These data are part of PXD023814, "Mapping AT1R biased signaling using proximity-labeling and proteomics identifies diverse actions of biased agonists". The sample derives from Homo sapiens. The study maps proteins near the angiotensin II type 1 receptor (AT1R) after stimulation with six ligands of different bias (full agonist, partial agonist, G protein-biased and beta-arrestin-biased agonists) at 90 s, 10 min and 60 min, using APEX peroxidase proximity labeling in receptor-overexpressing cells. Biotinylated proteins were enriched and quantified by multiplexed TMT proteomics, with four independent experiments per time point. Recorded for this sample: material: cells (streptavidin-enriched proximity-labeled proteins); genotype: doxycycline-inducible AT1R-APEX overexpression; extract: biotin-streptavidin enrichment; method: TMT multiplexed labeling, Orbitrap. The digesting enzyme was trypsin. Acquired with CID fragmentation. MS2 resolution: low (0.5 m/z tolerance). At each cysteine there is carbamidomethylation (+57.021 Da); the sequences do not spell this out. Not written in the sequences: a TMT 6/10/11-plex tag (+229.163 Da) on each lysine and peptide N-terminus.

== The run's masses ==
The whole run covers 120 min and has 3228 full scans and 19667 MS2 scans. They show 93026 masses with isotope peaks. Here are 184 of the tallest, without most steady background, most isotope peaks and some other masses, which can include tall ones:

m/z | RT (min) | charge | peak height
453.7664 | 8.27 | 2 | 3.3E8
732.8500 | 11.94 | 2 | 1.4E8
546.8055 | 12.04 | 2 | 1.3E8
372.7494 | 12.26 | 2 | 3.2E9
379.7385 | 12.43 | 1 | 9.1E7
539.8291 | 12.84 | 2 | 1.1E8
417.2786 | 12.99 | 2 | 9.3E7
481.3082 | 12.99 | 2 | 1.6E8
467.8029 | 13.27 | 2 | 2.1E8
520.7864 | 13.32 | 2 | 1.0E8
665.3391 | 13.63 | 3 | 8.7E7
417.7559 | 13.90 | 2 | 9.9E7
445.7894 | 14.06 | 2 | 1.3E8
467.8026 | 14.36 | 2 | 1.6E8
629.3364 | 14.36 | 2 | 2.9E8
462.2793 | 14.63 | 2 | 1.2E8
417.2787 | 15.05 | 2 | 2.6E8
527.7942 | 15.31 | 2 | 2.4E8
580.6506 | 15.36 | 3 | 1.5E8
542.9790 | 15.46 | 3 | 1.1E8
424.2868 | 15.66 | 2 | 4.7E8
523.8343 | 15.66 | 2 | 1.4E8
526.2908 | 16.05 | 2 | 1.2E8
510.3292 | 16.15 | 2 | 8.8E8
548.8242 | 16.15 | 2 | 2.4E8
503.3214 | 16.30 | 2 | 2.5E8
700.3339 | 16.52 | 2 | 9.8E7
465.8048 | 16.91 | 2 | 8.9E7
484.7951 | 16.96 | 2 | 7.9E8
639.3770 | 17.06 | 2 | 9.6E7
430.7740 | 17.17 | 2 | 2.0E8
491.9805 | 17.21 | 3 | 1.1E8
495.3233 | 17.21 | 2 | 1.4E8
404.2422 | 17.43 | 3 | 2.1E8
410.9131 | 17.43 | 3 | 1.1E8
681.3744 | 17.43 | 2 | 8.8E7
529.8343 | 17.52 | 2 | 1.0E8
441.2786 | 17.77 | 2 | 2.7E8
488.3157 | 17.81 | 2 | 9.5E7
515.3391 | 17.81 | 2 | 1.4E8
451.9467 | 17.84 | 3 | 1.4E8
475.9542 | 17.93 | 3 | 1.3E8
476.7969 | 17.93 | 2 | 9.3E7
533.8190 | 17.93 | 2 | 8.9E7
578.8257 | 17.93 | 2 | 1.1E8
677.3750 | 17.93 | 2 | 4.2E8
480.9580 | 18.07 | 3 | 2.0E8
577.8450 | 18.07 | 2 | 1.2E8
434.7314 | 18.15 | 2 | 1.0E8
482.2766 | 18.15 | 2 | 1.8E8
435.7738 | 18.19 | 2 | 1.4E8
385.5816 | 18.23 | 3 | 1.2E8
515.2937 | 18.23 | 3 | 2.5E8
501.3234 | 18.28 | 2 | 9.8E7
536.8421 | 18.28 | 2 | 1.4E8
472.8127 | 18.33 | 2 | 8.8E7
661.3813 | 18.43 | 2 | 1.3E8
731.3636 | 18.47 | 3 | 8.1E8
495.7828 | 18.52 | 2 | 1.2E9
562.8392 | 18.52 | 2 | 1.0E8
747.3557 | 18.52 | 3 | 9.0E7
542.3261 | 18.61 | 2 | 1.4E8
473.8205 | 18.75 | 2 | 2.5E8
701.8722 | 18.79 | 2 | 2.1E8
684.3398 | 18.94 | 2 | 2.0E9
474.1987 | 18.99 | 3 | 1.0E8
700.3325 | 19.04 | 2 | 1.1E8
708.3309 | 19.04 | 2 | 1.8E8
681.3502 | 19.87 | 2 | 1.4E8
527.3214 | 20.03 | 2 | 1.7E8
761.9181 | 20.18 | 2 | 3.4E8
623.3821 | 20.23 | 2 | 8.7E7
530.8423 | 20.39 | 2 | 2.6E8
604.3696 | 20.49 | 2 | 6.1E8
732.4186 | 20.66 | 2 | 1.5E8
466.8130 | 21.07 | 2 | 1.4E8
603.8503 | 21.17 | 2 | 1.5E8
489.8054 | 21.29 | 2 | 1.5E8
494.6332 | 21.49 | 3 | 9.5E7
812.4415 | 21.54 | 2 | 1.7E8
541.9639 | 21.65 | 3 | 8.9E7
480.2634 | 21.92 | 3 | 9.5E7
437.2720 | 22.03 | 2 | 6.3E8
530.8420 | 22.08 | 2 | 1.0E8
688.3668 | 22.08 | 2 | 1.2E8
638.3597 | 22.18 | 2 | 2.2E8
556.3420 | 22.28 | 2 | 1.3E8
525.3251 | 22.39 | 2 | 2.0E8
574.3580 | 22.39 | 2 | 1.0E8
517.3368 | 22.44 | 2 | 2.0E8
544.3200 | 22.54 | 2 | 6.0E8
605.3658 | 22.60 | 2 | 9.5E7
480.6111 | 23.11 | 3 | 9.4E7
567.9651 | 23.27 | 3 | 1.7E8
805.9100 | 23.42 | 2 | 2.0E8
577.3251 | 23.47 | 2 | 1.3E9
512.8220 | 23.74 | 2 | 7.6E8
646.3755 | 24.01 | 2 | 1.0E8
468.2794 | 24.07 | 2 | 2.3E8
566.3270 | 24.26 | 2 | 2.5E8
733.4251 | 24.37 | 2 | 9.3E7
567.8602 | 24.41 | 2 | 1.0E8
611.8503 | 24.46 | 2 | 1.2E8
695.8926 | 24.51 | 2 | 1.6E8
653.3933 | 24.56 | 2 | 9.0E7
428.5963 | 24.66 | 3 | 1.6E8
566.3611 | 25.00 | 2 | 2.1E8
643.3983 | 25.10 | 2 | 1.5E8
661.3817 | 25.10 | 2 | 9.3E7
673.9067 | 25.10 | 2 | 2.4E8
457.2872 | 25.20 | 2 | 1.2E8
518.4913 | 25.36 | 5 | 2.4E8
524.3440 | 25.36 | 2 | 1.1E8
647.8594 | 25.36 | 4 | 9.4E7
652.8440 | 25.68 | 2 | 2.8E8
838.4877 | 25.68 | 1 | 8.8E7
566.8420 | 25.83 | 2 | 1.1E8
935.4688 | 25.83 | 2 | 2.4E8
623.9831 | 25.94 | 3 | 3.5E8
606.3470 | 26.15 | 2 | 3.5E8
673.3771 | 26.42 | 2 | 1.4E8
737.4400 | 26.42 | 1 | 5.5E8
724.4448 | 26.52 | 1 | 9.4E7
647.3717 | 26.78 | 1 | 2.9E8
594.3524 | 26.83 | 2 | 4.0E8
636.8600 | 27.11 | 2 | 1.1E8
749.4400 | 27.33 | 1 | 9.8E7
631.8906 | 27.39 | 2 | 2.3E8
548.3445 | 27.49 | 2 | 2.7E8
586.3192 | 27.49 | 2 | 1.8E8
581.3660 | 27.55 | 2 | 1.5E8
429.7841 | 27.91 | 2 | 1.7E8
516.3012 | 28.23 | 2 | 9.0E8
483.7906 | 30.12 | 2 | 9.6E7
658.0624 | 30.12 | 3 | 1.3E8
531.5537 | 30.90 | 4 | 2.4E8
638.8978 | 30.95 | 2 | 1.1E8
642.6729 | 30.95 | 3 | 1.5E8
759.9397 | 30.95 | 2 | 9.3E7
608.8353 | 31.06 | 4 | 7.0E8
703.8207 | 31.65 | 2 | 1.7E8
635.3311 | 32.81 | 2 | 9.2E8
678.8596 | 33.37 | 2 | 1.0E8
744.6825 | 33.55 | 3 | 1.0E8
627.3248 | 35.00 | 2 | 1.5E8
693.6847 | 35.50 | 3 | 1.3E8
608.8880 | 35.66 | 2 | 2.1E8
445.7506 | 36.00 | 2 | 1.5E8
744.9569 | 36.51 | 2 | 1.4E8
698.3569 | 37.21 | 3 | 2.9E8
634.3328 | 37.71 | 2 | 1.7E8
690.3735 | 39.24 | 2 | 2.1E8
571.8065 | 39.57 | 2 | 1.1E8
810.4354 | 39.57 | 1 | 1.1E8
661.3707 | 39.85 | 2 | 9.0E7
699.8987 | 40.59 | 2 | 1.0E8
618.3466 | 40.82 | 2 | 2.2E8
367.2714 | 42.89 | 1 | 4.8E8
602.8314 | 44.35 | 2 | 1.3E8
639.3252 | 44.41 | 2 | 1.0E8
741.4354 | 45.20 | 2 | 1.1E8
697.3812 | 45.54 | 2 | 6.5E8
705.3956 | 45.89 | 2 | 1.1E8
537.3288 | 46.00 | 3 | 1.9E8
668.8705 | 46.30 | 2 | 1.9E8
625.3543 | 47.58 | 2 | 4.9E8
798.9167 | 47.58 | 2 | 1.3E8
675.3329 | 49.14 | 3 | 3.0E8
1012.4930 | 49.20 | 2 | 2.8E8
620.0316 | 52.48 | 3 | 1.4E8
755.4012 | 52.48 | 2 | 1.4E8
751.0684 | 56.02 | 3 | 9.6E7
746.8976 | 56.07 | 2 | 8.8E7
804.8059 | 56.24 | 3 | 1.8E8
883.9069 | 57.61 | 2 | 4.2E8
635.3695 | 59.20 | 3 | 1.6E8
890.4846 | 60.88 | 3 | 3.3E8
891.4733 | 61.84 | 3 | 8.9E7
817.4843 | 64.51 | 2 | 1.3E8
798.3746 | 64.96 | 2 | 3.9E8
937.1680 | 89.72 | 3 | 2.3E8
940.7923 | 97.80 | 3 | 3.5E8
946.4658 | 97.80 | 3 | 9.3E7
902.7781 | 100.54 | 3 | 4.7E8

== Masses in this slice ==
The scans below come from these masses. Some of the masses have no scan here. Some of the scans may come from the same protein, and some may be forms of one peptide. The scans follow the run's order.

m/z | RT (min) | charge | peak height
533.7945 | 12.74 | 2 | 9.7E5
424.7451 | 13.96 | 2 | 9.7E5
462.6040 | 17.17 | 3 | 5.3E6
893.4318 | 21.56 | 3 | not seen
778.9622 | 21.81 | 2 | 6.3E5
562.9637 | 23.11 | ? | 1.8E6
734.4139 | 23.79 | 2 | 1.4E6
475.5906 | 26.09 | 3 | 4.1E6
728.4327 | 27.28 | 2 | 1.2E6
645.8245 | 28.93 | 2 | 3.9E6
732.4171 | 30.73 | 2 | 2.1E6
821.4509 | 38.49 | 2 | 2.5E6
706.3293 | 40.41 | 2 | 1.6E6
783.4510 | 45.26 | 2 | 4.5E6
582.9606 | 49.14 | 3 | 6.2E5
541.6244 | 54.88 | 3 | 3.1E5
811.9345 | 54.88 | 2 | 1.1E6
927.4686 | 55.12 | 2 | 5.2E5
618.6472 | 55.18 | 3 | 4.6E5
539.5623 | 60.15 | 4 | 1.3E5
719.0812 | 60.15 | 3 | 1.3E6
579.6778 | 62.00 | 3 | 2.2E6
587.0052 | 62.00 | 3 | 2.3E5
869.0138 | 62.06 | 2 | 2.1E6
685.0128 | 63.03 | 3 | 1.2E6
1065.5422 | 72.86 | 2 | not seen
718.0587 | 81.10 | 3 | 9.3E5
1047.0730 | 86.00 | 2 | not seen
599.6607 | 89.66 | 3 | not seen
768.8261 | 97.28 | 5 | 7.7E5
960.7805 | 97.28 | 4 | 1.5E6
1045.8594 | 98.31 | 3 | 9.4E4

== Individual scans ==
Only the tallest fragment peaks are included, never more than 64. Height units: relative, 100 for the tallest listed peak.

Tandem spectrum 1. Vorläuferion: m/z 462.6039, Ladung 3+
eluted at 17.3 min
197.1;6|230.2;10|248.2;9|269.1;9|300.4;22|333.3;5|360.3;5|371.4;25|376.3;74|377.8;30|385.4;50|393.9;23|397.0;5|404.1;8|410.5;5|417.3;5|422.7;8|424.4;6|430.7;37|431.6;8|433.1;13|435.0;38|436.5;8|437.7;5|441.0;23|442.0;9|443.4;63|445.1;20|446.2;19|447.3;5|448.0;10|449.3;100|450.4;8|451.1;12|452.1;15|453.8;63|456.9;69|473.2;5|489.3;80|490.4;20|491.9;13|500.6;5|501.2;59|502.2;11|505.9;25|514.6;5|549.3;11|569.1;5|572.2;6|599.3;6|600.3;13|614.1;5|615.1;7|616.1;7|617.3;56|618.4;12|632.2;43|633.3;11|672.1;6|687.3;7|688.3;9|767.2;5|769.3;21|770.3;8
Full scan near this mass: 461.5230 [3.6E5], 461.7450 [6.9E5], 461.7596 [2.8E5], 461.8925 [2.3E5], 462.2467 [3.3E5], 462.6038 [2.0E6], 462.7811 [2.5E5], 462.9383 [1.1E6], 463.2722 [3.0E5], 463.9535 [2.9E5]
Peaks accounted for: 376.3 [y1], 489.3 [y2], 617.3 [y3], 377.8 [y4++], 443.4 [y5++], 501.2 [b3], 632.2 [b4], 769.3 [b5], 385.4 [b5++], 449.3 [b6++], 505.9 [b7++], 599.3 [y3-H2O], 473.2 [a3], 456.9 [parent-H2O+++], 490.4 [y2 isotope], 502.2 [b3 isotope], 618.4 [y3 isotope], 633.3 [b4 isotope], 770.3 [b5 isotope]
Putative peptide: AAEMHQLK
Confidence: near certain
Protein: Solute carrier organic anion transporter family member 4A1 (SLCO4A1, Q96BD0)

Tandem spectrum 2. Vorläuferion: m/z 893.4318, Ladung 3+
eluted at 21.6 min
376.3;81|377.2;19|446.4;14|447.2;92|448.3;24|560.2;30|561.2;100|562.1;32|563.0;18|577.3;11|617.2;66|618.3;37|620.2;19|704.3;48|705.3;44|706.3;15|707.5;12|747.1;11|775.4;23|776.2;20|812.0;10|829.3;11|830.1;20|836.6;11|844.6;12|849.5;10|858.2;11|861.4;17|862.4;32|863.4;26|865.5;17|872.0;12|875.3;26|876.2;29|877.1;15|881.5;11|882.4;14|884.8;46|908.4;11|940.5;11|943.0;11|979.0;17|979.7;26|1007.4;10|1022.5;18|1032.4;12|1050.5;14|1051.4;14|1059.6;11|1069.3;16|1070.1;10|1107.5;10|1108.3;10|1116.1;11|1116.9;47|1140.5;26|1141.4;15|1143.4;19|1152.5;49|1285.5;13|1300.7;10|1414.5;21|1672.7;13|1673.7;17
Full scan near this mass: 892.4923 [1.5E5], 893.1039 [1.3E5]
Peaks accounted for: 376.3 [y1], 447.2 [y2], 560.2 [y3], 617.2 [y4], 704.3 [y5], 775.4 [y6], 862.4 [y7], 1116.9 [y21++], 561.2 [b3], 1069.3 [b8], 1140.5 [b9], 836.6 [b14++], 908.4 [b16++], 1059.6 [b20++], 1116.1 [b21++], 943.0 [b17-H2O++], 377.2 [y1 isotope], 448.3 [y2 isotope], 562.1 [b3 isotope], 1141.4 [b9 isotope]
Putative peptide: SEDPPGQEAGSEEEGSSASGLAK via the M+1 peak
Confidence: very likely
Protein: Clustered mitochondria protein homolog (CLUH, O75153)

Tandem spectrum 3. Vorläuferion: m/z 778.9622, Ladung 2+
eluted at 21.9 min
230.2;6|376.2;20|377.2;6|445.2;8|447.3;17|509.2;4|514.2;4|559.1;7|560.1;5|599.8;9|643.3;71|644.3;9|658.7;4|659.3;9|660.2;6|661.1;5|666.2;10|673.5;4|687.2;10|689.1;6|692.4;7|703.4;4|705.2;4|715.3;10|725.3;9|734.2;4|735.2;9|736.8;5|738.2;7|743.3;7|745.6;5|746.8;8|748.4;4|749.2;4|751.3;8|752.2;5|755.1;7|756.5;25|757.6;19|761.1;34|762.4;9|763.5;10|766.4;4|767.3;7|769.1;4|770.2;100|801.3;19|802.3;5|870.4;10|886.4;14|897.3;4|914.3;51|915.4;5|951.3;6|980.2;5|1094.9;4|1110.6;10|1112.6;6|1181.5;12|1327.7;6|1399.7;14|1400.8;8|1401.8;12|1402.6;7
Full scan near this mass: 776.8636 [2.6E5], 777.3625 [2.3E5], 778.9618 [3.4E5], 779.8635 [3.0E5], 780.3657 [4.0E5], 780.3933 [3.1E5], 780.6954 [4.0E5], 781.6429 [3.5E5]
Peaks accounted for: 376.2 [y1], 447.3 [y2], 643.3 [y4], 756.5 [y5], 870.4 [y6], 1112.6 [y8], 445.2 [b2], 559.1 [b3], 687.2 [b4], 801.3 [b5], 914.3 [b6], 1110.6 [b8], 1181.5 [b9], 897.3 [b6-NH3], 659.3 [a4], 886.4 [a6], 770.2 [parent-H2O++], 377.2 [y1 isotope], 644.3 [y4 isotope], 802.3 [b5 isotope], 915.4 [b6 isotope]
Putative peptide: SQNQNLPVAK
Confidence: near certain
Protein: Phosphatidylinositol-binding clathrin assembly protein (PICALM, Q13492)

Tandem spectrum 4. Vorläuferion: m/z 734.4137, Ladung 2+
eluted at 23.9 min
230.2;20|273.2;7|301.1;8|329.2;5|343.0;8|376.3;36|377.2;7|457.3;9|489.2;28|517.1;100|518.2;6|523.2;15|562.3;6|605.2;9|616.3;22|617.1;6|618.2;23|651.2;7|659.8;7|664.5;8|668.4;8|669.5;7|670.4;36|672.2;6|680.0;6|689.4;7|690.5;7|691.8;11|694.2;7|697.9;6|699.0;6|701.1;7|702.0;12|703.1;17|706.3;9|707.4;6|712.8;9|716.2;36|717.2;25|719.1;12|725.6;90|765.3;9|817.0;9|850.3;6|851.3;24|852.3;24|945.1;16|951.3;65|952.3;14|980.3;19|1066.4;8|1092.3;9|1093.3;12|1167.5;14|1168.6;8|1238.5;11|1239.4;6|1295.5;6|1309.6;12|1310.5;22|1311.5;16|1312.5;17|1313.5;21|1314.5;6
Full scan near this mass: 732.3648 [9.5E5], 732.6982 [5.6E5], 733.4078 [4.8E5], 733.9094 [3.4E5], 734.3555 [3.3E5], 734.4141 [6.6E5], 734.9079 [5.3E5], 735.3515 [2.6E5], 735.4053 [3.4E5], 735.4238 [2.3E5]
Peaks accounted for: 376.3 [y1], 523.2 [y2], 651.2 [y3], 765.3 [y4], 951.3 [y6], 1066.4 [y7], 1167.5 [y8], 301.1 [b1], 517.1 [b3], 616.3 [b4], 703.1 [b5], 817.0 [b6], 945.1 [b7], 1092.3 [b8], 273.2 [a1], 489.2 [a3], 725.6 [parent-H2O++], 377.2 [y1 isotope], 518.2 [b3 isotope], 617.1 [b4 isotope], 952.3 [y6 isotope], 1168.6 [y8 isotope]
Putative peptide: ATDVSNQFK
Confidence: near certain
Protein: Actin remodeling regulator NHS (NHS, Q6T4R5)

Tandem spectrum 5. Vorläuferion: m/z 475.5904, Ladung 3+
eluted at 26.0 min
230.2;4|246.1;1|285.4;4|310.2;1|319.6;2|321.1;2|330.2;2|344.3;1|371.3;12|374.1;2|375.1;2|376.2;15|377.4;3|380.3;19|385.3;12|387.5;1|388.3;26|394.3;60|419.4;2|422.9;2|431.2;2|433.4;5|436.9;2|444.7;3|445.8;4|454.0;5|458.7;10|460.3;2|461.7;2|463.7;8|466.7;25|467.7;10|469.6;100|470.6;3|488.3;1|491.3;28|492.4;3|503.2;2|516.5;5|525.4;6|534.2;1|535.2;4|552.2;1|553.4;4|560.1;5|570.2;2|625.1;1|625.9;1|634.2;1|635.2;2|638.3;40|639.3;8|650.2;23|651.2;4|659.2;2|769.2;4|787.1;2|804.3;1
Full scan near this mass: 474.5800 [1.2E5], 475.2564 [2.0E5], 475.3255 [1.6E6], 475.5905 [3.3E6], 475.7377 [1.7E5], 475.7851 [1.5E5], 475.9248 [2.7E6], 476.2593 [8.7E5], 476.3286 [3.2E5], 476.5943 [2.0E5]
Peaks accounted for: 376.2 [y1], 491.3 [y2], 638.3 [y3], 319.6 [y3++], 388.3 [y4++], 445.8 [y5++], 535.2 [b3], 650.2 [b4], 394.3 [b5++], 525.4 [b7++], 385.3 [b5-H2O++], 458.7 [b6-H2O++], 469.6 [parent-H2O+++], 377.4 [y1 isotope], 492.4 [y2 isotope], 639.3 [y3 isotope], 651.2 [b4 isotope]
Putative peptide: ASFN(deam)HFDK
Confidence: very likely
Protein: Alpha-actinin-4 (ACTN4, O43707)

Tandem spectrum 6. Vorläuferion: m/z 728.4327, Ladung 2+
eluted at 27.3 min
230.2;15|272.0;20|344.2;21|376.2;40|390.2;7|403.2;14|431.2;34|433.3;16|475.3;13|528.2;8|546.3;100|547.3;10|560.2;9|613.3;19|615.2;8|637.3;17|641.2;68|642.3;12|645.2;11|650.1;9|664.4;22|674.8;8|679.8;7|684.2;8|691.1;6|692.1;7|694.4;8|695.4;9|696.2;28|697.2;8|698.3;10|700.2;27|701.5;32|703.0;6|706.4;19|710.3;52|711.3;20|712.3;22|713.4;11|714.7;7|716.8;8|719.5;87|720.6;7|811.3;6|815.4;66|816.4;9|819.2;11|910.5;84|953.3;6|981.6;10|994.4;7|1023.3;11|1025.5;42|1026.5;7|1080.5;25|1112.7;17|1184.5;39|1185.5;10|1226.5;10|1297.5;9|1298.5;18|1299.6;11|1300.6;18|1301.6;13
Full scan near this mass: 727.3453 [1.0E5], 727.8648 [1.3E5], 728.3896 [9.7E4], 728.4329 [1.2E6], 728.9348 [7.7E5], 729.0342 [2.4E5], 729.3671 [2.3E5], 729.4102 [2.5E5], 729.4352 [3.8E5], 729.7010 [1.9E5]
Peaks accounted for: 376.2 [y1], 475.3 [y2], 546.3 [y3], 815.4 [y6], 1025.5 [y8], 1112.7 [y9], 344.2 [b1], 431.2 [b2], 528.2 [b3], 641.2 [b4], 910.5 [b7], 981.6 [b8], 1080.5 [b9], 403.2 [a2], 613.3 [a4], 953.3 [a8], 719.5 [parent-H2O++], 547.3 [y3 isotope], 642.3 [b4 isotope], 816.4 [y6 isotope], 1026.5 [y8 isotope]
Putative peptide: NSPLPGDAVK
Confidence: near certain
Protein: Filamin-B (FLNB, O75369)

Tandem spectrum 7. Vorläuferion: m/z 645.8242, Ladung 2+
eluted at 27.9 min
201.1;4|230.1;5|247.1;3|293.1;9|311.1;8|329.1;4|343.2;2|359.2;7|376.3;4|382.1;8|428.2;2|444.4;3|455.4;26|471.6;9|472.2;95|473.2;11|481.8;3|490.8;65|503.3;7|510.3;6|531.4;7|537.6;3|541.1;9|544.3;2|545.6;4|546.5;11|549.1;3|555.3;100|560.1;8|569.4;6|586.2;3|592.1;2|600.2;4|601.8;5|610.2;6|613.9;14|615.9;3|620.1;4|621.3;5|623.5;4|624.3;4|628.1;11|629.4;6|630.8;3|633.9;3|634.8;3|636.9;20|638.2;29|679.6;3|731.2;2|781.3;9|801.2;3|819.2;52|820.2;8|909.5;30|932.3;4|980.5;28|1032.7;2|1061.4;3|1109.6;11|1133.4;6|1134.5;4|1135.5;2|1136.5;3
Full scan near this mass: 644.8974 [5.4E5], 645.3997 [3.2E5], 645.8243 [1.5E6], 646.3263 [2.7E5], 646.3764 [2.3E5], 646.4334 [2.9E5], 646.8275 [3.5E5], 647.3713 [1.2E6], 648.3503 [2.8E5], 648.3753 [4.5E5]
Peaks accounted for: 311.1 [y2], 382.1 [y3], 510.3 [y4], 819.2 [y7], 932.3 [y8], 359.2 [b1], 472.2 [b2], 569.4 [b3], 781.3 [b5], 909.5 [b6], 980.5 [b7], 1109.6 [b8], 293.1 [y2-H2O], 801.2 [y7-H2O], 444.4 [a2], 636.9 [parent-H2O++], 473.2 [b2 isotope], 820.2 [y7 isotope]
Putative peptide: ELPPDQAEY
Confidence: near certain
Protein: Alpha-actinin-4 (ACTN4, O43707) (or a close relative)

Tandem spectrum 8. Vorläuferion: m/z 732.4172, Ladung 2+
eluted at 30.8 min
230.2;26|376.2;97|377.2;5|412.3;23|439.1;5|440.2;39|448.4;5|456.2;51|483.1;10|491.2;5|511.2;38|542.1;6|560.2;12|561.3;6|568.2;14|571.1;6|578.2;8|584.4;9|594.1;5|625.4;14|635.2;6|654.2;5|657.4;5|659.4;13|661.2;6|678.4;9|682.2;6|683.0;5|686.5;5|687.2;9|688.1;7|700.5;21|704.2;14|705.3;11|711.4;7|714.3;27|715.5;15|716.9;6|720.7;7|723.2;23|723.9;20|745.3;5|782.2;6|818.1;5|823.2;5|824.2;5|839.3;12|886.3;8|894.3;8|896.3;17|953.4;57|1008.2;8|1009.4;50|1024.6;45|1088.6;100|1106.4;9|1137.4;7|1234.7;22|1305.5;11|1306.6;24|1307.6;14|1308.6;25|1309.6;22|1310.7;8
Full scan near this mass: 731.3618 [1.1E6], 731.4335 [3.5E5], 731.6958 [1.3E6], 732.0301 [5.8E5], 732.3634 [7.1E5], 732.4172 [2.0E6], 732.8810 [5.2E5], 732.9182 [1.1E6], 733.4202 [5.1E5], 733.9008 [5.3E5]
Peaks accounted for: 376.2 [y1], 491.2 [y2], 578.2 [y3], 782.2 [y5], 839.3 [y6], 896.3 [y7], 953.4 [y8], 1024.6 [y9], 1137.4 [y10], 440.2 [b2], 511.2 [b3], 568.2 [b4], 625.4 [b5], 886.3 [b8], 1088.6 [b10], 412.3 [a2], 483.1 [a3], 711.4 [a7], 560.2 [y3-H2O or y10-H2O++], 723.2 [parent-H2O++], 377.2 [y1 isotope]
Putative peptide: PIAGGGGFSDK
Confidence: near certain
Protein: CD99 antigen-like protein 2 (CD99L2, Q8TCZ2)

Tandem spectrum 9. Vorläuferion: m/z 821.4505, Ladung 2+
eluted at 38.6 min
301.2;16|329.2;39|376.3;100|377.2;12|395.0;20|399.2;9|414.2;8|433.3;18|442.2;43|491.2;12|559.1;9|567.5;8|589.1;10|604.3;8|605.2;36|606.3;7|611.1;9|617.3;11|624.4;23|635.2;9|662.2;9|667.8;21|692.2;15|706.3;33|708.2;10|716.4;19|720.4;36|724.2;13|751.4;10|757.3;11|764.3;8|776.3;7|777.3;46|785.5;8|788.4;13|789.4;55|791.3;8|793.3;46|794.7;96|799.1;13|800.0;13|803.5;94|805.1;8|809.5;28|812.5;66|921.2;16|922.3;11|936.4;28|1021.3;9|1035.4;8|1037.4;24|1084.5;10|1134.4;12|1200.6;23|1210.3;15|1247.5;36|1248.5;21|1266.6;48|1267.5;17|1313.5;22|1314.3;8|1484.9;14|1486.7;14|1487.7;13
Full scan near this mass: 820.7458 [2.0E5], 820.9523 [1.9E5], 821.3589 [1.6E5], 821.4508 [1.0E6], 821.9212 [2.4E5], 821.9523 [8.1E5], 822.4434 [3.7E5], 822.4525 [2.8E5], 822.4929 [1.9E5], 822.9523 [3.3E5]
Peaks accounted for: 376.3 [y1], 491.2 [y2], 604.3 [y3], 764.3 [y4], 936.4 [y6], 1037.4 [y7], 1200.6 [y8], 1313.5 [y9], 329.2 [b1], 442.2 [b2], 605.2 [b3], 706.3 [b4], 1266.6 [b9], 1021.3 [b7-NH3], 1134.4 [b8-NH3], 301.2 [a1], 414.2 [a2], 812.5 [parent-H2O++], 377.2 [y1 isotope], 606.3 [b3 isotope], 1267.5 [b9 isotope]
Putative peptide: VIYTN(deam)GCIDK
Confidence: very likely
Protein: Tetraspanin-33 (TSPAN33, Q86UF1)

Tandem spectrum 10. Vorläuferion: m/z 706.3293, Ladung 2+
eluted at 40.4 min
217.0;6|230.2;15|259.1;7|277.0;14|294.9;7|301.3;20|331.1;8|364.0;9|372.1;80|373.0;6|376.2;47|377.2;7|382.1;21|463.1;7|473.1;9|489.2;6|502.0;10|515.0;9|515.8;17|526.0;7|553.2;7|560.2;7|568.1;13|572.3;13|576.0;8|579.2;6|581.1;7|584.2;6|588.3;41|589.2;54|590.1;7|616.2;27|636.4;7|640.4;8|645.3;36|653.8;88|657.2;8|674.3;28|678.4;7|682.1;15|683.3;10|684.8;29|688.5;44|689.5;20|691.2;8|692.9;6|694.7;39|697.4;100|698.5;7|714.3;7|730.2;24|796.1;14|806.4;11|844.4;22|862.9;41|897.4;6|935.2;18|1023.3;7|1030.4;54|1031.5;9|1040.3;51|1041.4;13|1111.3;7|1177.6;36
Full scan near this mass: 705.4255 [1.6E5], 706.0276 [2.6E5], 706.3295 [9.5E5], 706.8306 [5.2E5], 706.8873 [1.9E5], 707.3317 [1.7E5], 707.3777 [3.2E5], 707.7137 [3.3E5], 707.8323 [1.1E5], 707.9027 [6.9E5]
Peaks accounted for: 382.1 [y3], 568.1 [y4], 682.1 [y5], 796.1 [y6], 1040.3 [y8], 1111.3 [y9], 301.3 [b1], 372.1 [b2], 616.2 [b4], 730.2 [b5], 844.4 [b6], 1030.4 [b7], 1177.6 [b8], 217.0 [y2-H2O], 364.0 [y3-H2O], 1023.3 [y8-NH3], 588.3 [a4], 697.4 [parent-H2O++], 373.0 [b2 isotope], 1031.5 [b7 isotope], 1041.4 [y8 isotope]
Putative peptide: AAPFNNWM(ox)ES
Confidence: near certain
Protein: Alpha-actinin-4 (ACTN4, O43707)

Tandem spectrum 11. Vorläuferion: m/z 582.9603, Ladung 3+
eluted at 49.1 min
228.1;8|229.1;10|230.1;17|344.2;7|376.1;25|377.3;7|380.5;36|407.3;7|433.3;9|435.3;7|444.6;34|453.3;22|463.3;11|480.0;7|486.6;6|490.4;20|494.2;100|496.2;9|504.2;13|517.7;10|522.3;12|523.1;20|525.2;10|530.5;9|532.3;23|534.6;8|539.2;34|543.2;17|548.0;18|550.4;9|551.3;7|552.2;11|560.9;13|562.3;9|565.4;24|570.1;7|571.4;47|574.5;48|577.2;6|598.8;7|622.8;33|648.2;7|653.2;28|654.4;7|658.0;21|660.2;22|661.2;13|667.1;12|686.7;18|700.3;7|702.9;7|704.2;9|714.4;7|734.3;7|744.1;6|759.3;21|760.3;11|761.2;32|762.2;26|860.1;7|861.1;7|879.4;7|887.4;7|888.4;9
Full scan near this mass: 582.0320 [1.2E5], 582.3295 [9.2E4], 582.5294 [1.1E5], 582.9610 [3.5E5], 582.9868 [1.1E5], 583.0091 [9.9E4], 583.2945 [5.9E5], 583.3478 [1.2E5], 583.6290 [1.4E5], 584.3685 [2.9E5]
Peaks accounted for: 230.1 [y2], 344.2 [y3], 504.2 [y4], 704.2 [y6], 761.2 [y7], 860.1 [y8], 660.2 [b4], 887.4 [b6], 494.2 [b7++], 522.3 [b8++], 622.8 [b10++], 543.2 [b3-H2O], 759.3 [b5 or b12++]
Putative peptide: SPFVVQVGEACNPN
Confidence: very likely
Protein: Filamin-B (FLNB, O75369)

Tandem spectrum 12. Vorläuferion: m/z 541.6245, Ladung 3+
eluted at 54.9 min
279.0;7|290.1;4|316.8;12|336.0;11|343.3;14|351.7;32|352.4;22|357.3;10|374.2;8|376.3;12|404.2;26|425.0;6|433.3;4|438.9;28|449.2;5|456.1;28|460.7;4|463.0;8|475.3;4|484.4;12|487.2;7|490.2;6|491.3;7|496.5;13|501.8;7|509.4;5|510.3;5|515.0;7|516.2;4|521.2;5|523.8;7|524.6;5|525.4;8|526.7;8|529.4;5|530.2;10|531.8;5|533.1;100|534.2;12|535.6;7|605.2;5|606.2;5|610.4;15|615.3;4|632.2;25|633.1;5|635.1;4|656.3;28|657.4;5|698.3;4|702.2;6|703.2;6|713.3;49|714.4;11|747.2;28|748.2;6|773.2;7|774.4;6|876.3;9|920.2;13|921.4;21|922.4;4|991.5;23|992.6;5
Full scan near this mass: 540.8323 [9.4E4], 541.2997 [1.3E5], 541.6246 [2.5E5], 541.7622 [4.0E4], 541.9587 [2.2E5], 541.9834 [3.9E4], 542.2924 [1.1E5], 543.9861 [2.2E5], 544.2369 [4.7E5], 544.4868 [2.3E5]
Peaks accounted for: 290.1 [y2], 404.2 [y3], 533.1 [y4], 632.2 [y5], 316.8 [y5++], 747.2 [y6], 374.2 [y6++], 484.4 [y8++], 343.3 [b1], 656.3 [b4], 713.3 [b5], 357.3 [b5++], 876.3 [b6], 438.9 [b6++], 991.5 [b7], 496.5 [b7++], 610.4 [b9++], 534.2 [y4 isotope], 633.1 [y5 isotope], 657.4 [b4 isotope], 714.4 [b5 isotope], 748.2 [y6 isotope], 992.6 [b7 isotope]
Putative peptide: LISLGYDVENDR
Confidence: near certain
Protein: Alpha-actinin-4 (ACTN4, O43707)

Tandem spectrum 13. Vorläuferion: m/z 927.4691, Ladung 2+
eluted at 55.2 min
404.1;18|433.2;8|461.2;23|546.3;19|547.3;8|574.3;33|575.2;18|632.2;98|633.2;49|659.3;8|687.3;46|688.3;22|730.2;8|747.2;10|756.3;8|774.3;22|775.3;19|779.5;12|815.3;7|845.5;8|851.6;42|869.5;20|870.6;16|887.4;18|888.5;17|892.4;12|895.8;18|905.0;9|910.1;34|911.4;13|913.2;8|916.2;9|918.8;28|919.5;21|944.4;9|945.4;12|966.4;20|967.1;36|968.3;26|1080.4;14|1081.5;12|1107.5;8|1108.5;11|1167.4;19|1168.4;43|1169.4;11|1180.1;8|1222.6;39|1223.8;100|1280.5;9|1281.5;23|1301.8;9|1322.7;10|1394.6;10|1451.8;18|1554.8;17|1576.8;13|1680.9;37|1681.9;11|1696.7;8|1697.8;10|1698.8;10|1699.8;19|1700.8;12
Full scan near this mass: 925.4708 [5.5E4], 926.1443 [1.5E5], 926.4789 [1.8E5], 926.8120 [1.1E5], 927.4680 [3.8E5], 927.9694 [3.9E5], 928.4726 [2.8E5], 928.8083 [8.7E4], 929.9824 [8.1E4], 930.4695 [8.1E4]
Compared with scan 12, the neutral mass is about 231.07 Da heavier. The peaks in common include scan 12's y3, y5 and y6. Shifted by that mass: scan 12's b1 to 574.3 (b3 here), b4 to 887.4 (b6 here), b5 to 944.4 (b7 here), b6 to 1107.5 (b8 here), b7 to 1222.6 (b9 here).
Peaks accounted for: 404.1 [y3], 632.2 [y5], 747.2 [y6], 910.1 [y7], 967.1 [y8], 1080.4 [y9], 1167.4 [y10], 1280.5 [y11], 461.2 [b2], 574.3 [b3], 687.3 [b4], 774.3 [b5], 887.4 [b6], 944.4 [b7], 1107.5 [b8], 1222.6 [b9], 730.2 [y6-NH3], 756.3 [b5-H2O], 869.5 [b6-H2O], 433.2 [a2], 546.3 [a3], 659.3 [a4], 633.2 [y5 isotope], 688.3 [b4 isotope], 968.3 [y8 isotope], 1081.5 [y9 isotope]
Putative peptide: ACLISLGYDVENDR
Confidence: near certain
Protein: Alpha-actinin-4 (ACTN4, O43707)

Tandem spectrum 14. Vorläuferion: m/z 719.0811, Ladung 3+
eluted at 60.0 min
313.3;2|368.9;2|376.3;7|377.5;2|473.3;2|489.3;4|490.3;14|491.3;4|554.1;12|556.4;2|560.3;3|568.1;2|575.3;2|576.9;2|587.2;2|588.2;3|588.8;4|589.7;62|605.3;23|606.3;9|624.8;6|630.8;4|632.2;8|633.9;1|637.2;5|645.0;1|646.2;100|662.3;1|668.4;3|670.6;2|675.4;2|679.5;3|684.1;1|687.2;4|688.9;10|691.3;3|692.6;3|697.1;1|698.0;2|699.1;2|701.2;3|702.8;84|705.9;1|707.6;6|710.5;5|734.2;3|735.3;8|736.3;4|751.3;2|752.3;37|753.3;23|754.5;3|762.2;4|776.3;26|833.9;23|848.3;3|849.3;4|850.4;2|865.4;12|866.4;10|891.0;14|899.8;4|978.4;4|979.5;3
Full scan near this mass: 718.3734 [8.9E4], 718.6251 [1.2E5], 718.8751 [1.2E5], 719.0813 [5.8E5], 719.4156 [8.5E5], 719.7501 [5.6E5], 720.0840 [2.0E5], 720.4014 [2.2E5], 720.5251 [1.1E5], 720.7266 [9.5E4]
Peaks accounted for: 376.3 [y1], 490.3 [y2], 605.3 [y3], 752.3 [y4], 865.4 [y5], 978.4 [y6], 710.5 [y10++], 849.3 [b5], 554.1 [b7++], 646.2 [b9++], 702.8 [b10++], 776.3 [b11++], 833.9 [b12++], 735.3 [y4-NH3], 589.7 [y8++ or b8++], 491.3 [y2 isotope], 606.3 [y3 isotope], 753.3 [y4 isotope], 850.4 [b5 isotope]
Putative peptide: QHQLIQEALIFDNK
Confidence: near certain
Protein: Alpha-actinin-4 (ACTN4, O43707)

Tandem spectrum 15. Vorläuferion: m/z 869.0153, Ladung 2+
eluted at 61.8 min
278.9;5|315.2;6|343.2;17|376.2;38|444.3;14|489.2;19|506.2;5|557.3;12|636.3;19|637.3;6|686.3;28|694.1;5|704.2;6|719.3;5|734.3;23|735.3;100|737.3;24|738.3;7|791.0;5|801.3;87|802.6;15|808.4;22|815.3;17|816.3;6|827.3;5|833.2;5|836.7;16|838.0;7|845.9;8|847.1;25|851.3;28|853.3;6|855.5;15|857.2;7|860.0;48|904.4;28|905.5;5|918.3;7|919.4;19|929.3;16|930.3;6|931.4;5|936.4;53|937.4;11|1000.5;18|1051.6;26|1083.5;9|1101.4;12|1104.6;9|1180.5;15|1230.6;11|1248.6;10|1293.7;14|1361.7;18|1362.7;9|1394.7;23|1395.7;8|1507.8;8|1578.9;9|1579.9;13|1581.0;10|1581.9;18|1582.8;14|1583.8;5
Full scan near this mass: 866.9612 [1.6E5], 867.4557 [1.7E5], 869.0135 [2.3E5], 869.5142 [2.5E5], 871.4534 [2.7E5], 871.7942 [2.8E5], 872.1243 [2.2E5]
Peaks accounted for: 376.2 [y1], 489.2 [y2], 636.3 [y3], 737.3 [y4], 808.4 [y5], 936.4 [y6], 1051.6 [y7], 1180.5 [y8], 1293.7 [y9], 1394.7 [y10], 343.2 [b1], 444.3 [b2], 557.3 [b3], 686.3 [b4], 801.3 [b5], 929.3 [b6], 1000.5 [b7], 1101.4 [b8], 1248.6 [b9], 1361.7 [b10], 719.3 [y4-H2O], 919.4 [y6-NH3], 1083.5 [b8-H2O], 1230.6 [b9-H2O], 315.2 [a1], 860.0 [parent-H2O++], 637.3 [y3 isotope], 738.3 [y4 isotope], 930.3 [b6 isotope], 937.4 [y6 isotope], 1362.7 [b10 isotope], 1395.7 [y10 isotope]
Putative peptide: LTLEDQATFIK
Confidence: near certain
Protein: Dystroglycan 1 (DAG1, Q14118)

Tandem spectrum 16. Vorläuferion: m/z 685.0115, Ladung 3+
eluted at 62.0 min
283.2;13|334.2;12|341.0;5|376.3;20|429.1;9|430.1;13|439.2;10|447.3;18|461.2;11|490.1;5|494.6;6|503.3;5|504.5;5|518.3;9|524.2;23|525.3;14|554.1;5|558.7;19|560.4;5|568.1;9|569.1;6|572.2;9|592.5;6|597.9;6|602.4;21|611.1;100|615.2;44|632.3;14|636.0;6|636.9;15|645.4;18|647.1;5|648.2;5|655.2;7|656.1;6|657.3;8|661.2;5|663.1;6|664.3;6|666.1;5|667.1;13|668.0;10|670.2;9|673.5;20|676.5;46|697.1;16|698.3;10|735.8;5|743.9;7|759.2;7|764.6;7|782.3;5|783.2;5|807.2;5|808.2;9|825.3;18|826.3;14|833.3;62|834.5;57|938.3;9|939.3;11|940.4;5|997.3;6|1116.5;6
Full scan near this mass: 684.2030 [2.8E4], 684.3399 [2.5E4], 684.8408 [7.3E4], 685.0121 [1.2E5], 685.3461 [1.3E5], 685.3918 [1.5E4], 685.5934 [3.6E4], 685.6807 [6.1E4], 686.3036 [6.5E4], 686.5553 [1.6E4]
Peaks accounted for: 439.2 [y3], 568.1 [y4], 697.1 [y5], 825.3 [y6], 938.3 [y7], 611.1 [y10++], 524.2 [b2], 833.3 [b5], 558.7 [b8++], 615.2 [b9++], 807.2 [y6-H2O], 808.2 [y6-NH3 or b12++]
Putative peptide: FFPPDPGQLQEEYTR
Confidence: near certain
Protein: FERM, ARHGEF and pleckstrin domain-containing protein 2 (FARP2, O94887)

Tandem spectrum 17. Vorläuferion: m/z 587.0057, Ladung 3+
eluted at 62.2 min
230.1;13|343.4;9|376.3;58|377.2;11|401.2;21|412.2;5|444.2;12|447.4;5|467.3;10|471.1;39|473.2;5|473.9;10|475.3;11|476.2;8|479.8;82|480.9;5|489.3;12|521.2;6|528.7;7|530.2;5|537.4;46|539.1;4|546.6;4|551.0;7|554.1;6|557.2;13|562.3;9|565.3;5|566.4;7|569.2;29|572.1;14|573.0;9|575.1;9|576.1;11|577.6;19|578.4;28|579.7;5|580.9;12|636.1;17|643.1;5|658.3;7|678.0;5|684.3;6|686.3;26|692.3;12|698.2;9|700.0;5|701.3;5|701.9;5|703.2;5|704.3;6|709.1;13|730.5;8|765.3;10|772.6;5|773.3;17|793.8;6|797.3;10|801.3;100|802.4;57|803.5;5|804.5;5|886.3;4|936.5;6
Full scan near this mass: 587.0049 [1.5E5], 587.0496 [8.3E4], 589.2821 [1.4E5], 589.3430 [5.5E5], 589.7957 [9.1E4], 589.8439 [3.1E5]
Against scan 15, the neutral mass is about 21.98 Da heavier. Recurring here: scan 15's b2, b3, b4, y1, y2 and y6.
Peaks accounted for: 376.3 [y1], 489.3 [y2], 936.5 [y6], 537.4 [y7++], 709.1 [y10++], 444.2 [b2], 557.2 [b3], 686.3 [b4], 412.2 [b5++], 562.3 [b8++], 692.3 [b10++], 471.1 [y2-H2O], 467.3 [b6-H2O++], 636.1 [b9++ or y3], 580.9 [parent-H2O+++], 377.2 [y1 isotope]
Putative peptide: LTLEDQATFIK and a sodium ion in place of a proton (+21.982 Da), position not fixed by the fragments
Confidence: very likely
Protein: Dystroglycan 1 (DAG1, Q14118)

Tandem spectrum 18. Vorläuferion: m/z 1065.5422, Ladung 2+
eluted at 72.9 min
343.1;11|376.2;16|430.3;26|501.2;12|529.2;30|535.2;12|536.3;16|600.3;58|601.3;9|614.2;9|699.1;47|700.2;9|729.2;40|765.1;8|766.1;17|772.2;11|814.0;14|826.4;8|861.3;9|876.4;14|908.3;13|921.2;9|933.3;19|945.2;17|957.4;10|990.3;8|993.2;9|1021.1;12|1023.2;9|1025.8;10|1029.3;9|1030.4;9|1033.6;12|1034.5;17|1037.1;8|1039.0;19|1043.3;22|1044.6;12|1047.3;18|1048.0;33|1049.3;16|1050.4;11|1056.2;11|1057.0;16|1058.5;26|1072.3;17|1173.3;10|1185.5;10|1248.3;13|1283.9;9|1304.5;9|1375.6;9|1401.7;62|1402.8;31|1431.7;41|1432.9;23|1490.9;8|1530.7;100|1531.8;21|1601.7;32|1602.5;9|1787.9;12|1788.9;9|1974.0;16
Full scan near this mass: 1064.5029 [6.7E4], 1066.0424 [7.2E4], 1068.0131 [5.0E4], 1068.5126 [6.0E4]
Peaks accounted for: 376.2 [y1], 536.3 [y2], 699.1 [y3], 945.2 [y5], 1058.5 [y6], 1173.3 [y7], 1304.5 [y8], 1530.7 [y10], 766.1 [y10++], 1601.7 [y11], 1787.9 [y13], 343.1 [b1], 430.3 [b2], 529.2 [b3], 600.3 [b4], 826.4 [b6], 957.4 [b7], 1072.3 [b8], 1185.5 [b9], 1431.7 [b11], 501.2 [a3], 601.3 [b4 isotope], 700.2 [y3 isotope], 1432.9 [b11 isotope], 1531.8 [y10 isotope], 1602.5 [y11 isotope], 1788.9 [y13 isotope]
Putative peptide: LSVAPEMDIMDYCK
Confidence: near certain
Protein: Ubiquitin thioesterase otulin (OTULIN, Q96BN8)

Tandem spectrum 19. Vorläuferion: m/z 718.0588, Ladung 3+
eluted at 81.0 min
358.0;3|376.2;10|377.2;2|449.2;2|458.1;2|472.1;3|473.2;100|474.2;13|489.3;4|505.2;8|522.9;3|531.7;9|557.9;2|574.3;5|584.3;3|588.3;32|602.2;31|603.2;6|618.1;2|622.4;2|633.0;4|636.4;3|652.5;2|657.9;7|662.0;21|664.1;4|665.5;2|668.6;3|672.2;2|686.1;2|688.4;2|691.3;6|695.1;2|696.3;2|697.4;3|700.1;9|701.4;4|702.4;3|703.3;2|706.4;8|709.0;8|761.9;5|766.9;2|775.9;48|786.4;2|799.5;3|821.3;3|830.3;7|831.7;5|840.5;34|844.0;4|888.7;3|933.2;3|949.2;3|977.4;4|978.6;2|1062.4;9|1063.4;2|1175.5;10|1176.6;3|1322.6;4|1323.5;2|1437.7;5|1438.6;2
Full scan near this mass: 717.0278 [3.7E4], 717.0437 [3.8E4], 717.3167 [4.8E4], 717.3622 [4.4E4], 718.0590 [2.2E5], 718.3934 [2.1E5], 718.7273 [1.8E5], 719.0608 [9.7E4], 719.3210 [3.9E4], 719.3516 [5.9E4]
Peaks accounted for: 376.2 [y1], 473.2 [y2], 602.2 [y3], 830.3 [y5], 977.4 [y6], 489.3 [y6++], 786.4 [b5], 1062.4 [b7], 531.7 [b7++], 1175.5 [b8], 588.3 [b8++], 1322.6 [b9], 662.0 [b9++], 1437.7 [b10], 775.9 [b11++], 840.5 [b12++], 584.3 [y3-H2O], 697.4 [y4-H2O], 377.2 [y1 isotope], 474.2 [y2 isotope], 603.2 [y3 isotope], 978.6 [y6 isotope], 1063.4 [b7 isotope], 1176.6 [b8 isotope], 1323.5 [b9 isotope], 1438.6 [b10 isotope]
Putative peptide: LLDNTM(ox)EIFDIEPK
Confidence: near certain
Protein: FERM, ARHGEF and pleckstrin domain-containing protein 2 (FARP2, O94887)

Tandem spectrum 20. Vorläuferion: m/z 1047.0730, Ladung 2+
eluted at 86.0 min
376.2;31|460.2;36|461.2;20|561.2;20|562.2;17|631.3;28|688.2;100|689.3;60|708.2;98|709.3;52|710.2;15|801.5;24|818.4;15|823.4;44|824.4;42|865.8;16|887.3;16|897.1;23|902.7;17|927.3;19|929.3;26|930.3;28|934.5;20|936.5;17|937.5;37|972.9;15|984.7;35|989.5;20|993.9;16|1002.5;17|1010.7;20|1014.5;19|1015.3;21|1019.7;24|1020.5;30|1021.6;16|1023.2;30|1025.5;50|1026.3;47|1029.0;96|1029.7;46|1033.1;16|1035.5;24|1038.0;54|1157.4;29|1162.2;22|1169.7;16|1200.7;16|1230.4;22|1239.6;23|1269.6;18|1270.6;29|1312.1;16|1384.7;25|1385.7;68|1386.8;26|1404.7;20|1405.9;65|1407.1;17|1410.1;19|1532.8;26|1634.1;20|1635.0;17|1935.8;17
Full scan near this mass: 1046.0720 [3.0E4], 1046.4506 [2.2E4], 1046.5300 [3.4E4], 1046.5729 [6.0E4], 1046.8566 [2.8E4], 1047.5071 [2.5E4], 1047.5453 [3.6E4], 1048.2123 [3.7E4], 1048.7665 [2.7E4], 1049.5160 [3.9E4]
Peaks accounted for: 376.2 [y1], 561.2 [y3], 708.2 [y4], 823.4 [y5], 936.5 [y6], 1404.7 [y10], 460.2 [b2], 688.2 [b4], 801.5 [b5], 929.3 [b6], 1269.6 [b9], 1384.7 [b10], 1025.5 [b7-H2O], 1038.0 [parent-H2O++], 709.3 [y4 isotope]
Putative peptide: DDLDLQNLIDFGQK via the M+1 peak
Confidence: very likely
Other possibilities: DDLDLQN(deam)LIDFGQK, long shot
A deamidated peptide is hard to tell from a heavier isotope of the unmodified one.
Protein: Tetraspanin-33 (TSPAN33, Q86UF1)

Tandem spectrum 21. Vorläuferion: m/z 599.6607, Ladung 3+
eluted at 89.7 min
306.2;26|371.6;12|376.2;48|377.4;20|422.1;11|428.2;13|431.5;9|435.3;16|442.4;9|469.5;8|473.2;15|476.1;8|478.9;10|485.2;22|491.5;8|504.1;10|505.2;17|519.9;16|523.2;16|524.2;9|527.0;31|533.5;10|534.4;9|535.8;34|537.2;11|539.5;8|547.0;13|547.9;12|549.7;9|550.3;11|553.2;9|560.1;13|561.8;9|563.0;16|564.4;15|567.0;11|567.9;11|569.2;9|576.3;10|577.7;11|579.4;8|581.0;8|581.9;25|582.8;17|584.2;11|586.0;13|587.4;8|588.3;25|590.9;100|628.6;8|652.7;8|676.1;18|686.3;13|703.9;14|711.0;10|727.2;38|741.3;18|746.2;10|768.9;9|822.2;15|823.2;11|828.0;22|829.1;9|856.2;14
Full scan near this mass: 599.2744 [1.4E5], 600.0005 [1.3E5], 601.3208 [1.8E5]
Peaks accounted for: 306.2 [y2], 727.2 [y5], 428.2 [b2], 741.3 [b5], 485.2 [b7++], 535.8 [b8++], 527.0 [b8-H2O++]
Putative peptide: VVSLLDLTEYEMR
Confidence: near certain
Protein: Mucosa-associated lymphoid tissue lymphoma translocation protein 1 (MALT1, Q9UDY8)

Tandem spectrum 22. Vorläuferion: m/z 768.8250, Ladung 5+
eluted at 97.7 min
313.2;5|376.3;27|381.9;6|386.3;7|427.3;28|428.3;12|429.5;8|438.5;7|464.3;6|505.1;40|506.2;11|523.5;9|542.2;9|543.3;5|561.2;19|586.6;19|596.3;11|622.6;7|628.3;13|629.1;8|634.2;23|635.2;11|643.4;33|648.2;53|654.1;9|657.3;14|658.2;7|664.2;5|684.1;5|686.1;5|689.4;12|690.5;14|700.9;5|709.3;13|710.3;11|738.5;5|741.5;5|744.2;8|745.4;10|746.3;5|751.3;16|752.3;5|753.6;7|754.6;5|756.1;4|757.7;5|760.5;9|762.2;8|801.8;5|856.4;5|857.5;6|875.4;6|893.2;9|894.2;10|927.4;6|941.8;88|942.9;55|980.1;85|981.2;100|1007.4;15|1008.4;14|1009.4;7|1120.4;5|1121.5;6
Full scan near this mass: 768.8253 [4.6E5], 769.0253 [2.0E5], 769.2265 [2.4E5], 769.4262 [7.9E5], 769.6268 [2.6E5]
Peaks accounted for: 376.3 [y1], 505.1 [y2], 634.2 [y3], 762.2 [y4], 875.4 [y5], 893.2 [y14++], 941.8 [y15++], 386.3 [b2], 596.3 [b4], 709.3 [b5], 856.4 [b6], 927.4 [b7], 980.1 [b14++], 744.2 [y4-H2O], 745.4 [y4-NH3], 857.5 [y5-H2O], 506.2 [y2 isotope], 635.2 [y3 isotope], 746.3 [y4-NH3 isotope]
Putative peptide: GVPIIFADELDDSKPPPSSSMPLILQEEK
Confidence: near certain
Protein: Dystroglycan 1 (DAG1, Q14118)

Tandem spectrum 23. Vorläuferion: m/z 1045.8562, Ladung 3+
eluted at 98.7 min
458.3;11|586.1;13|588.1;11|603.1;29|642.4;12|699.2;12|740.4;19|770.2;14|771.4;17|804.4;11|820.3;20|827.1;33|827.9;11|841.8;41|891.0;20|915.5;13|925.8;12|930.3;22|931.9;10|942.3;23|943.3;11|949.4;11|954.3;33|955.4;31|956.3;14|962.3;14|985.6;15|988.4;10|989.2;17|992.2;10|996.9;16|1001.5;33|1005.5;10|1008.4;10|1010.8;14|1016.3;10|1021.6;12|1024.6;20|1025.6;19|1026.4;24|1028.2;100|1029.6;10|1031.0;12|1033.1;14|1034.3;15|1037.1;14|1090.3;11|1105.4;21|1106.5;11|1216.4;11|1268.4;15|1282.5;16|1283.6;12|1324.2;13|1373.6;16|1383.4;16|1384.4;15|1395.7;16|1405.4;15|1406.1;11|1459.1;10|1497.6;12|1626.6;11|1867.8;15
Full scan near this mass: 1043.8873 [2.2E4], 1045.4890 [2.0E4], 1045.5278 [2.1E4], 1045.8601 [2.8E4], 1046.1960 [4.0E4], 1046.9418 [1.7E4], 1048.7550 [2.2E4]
Peaks accounted for: 603.1 [y5], 740.4 [y6], 827.1 [y7], 942.3 [y8], 1105.4 [y9], 1268.4 [y10], 1383.4 [y11], 992.2 [y16++], 458.3 [b2], 699.2 [b4], 770.2 [b5], 954.3 [b7], 1282.5 [b10], 1395.7 [b11], 820.3 [b13++], 1867.8 [b15], 1016.3 [b16++], 1324.2 [b21++], 1373.6 [b22++], 804.4 [y13-H2O++], 586.1 [b3 or y5-NH3], 943.3 [y8 isotope], 1106.5 [y9 isotope], 1283.6 [b10 isotope], 1384.4 [y11 isotope]
Putative peptide: VEQIAAIAQELN(deam)ELDYYDSHNVNTR
Confidence: long shot
Other possibilities: VEQIAAIAQ(deam)ELNELDYYDSHNVNTR, long shot
The fragments leave the site open.
Protein: Alpha-actinin-4 (ACTN4, O43707), if the peptide is right

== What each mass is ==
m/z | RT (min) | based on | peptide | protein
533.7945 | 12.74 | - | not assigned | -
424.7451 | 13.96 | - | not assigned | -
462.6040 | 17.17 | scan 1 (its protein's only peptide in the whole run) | AAEMHQLK | SLCO4A1 (rests on one peptide)
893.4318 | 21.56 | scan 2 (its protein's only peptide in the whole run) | SEDPPGQEAGSEEEGSSASGLAK via the M+1 peak | CLUH (rests on one peptide)
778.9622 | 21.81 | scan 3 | SQNQNLPVAK | PICALM
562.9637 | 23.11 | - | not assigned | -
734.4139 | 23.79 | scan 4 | ATDVSNQFK | NHS
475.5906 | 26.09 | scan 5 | ASFN(deam)HFDK | ACTN4
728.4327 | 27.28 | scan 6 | NSPLPGDAVK | FLNB
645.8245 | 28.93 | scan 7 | ELPPDQAEY | ACTN4 (or a close relative)
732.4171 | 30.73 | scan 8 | PIAGGGGFSDK | CD99L2
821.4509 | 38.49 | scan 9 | VIYTN(deam)GCIDK | TSPAN33
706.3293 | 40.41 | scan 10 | AAPFNNWM(ox)ES | ACTN4
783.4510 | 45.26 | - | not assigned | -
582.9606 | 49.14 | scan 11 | SPFVVQVGEACNPN | FLNB
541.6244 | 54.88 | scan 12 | LISLGYDVENDR | ACTN4
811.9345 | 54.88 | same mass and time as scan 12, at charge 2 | LISLGYDVENDR | ACTN4
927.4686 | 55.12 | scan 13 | ACLISLGYDVENDR | ACTN4
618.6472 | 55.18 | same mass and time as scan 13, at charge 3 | ACLISLGYDVENDR | ACTN4
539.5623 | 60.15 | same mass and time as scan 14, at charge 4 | QHQLIQEALIFDNK | ACTN4
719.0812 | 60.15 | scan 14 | QHQLIQEALIFDNK | ACTN4
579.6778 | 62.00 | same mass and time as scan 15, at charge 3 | LTLEDQATFIK | DAG1
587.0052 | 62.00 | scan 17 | LTLEDQATFIK and a sodium ion in place of a proton (+21.982 Da), position not fixed by the fragments | DAG1
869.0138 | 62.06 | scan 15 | LTLEDQATFIK | DAG1
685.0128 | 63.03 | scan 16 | FFPPDPGQLQEEYTR | FARP2
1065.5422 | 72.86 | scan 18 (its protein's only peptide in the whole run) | LSVAPEMDIMDYCK | OTULIN (rests on one peptide)
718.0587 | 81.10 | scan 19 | LLDNTM(ox)EIFDIEPK | FARP2
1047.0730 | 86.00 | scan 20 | DDLDLQNLIDFGQK via the M+1 peak | TSPAN33
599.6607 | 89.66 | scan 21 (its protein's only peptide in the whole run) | VVSLLDLTEYEMR | MALT1 (rests on one peptide)
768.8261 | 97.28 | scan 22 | GVPIIFADELDDSKPPPSSSMPLILQEEK | DAG1
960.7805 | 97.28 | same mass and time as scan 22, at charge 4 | GVPIIFADELDDSKPPPSSSMPLILQEEK | DAG1
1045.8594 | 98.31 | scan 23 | VEQIAAIAQELN(deam)ELDYYDSHNVNTR (only a guess) | ACTN4, if the peptide is right

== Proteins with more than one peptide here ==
- Scans 5, 7, 10, 12, 13 and 14: 6 peptides of Alpha-actinin-4 (ACTN4, O43707). These scans cover residues 537-546, 710-723, 772-779, 792-805 and 870-878 of its 911 residues. 1 of the peptides could also come from a close relative. Scan 23 may belong here too.
- Scans 6 and 11: 2 peptides of Filamin-B (FLNB, O75369). These scans cover residues 440-453 and 885-894 of its 2602 residues.
- Scans 9 and 20: 2 peptides of Tetraspanin-33 (TSPAN33, Q86UF1). These scans cover residues 139-152 and 218-227 of its 283 residues.
- Scans 15, 17 and 22: 2 peptides of Dystroglycan 1 (DAG1, Q14118). These scans cover residues 783-793 and 795-823 of its 895 residues.
- Scans 16 and 19: 2 peptides of FERM, ARHGEF and pleckstrin domain-containing protein 2 (FARP2, O94887). These scans cover residues 50-63 and 123-137 of its 1054 residues.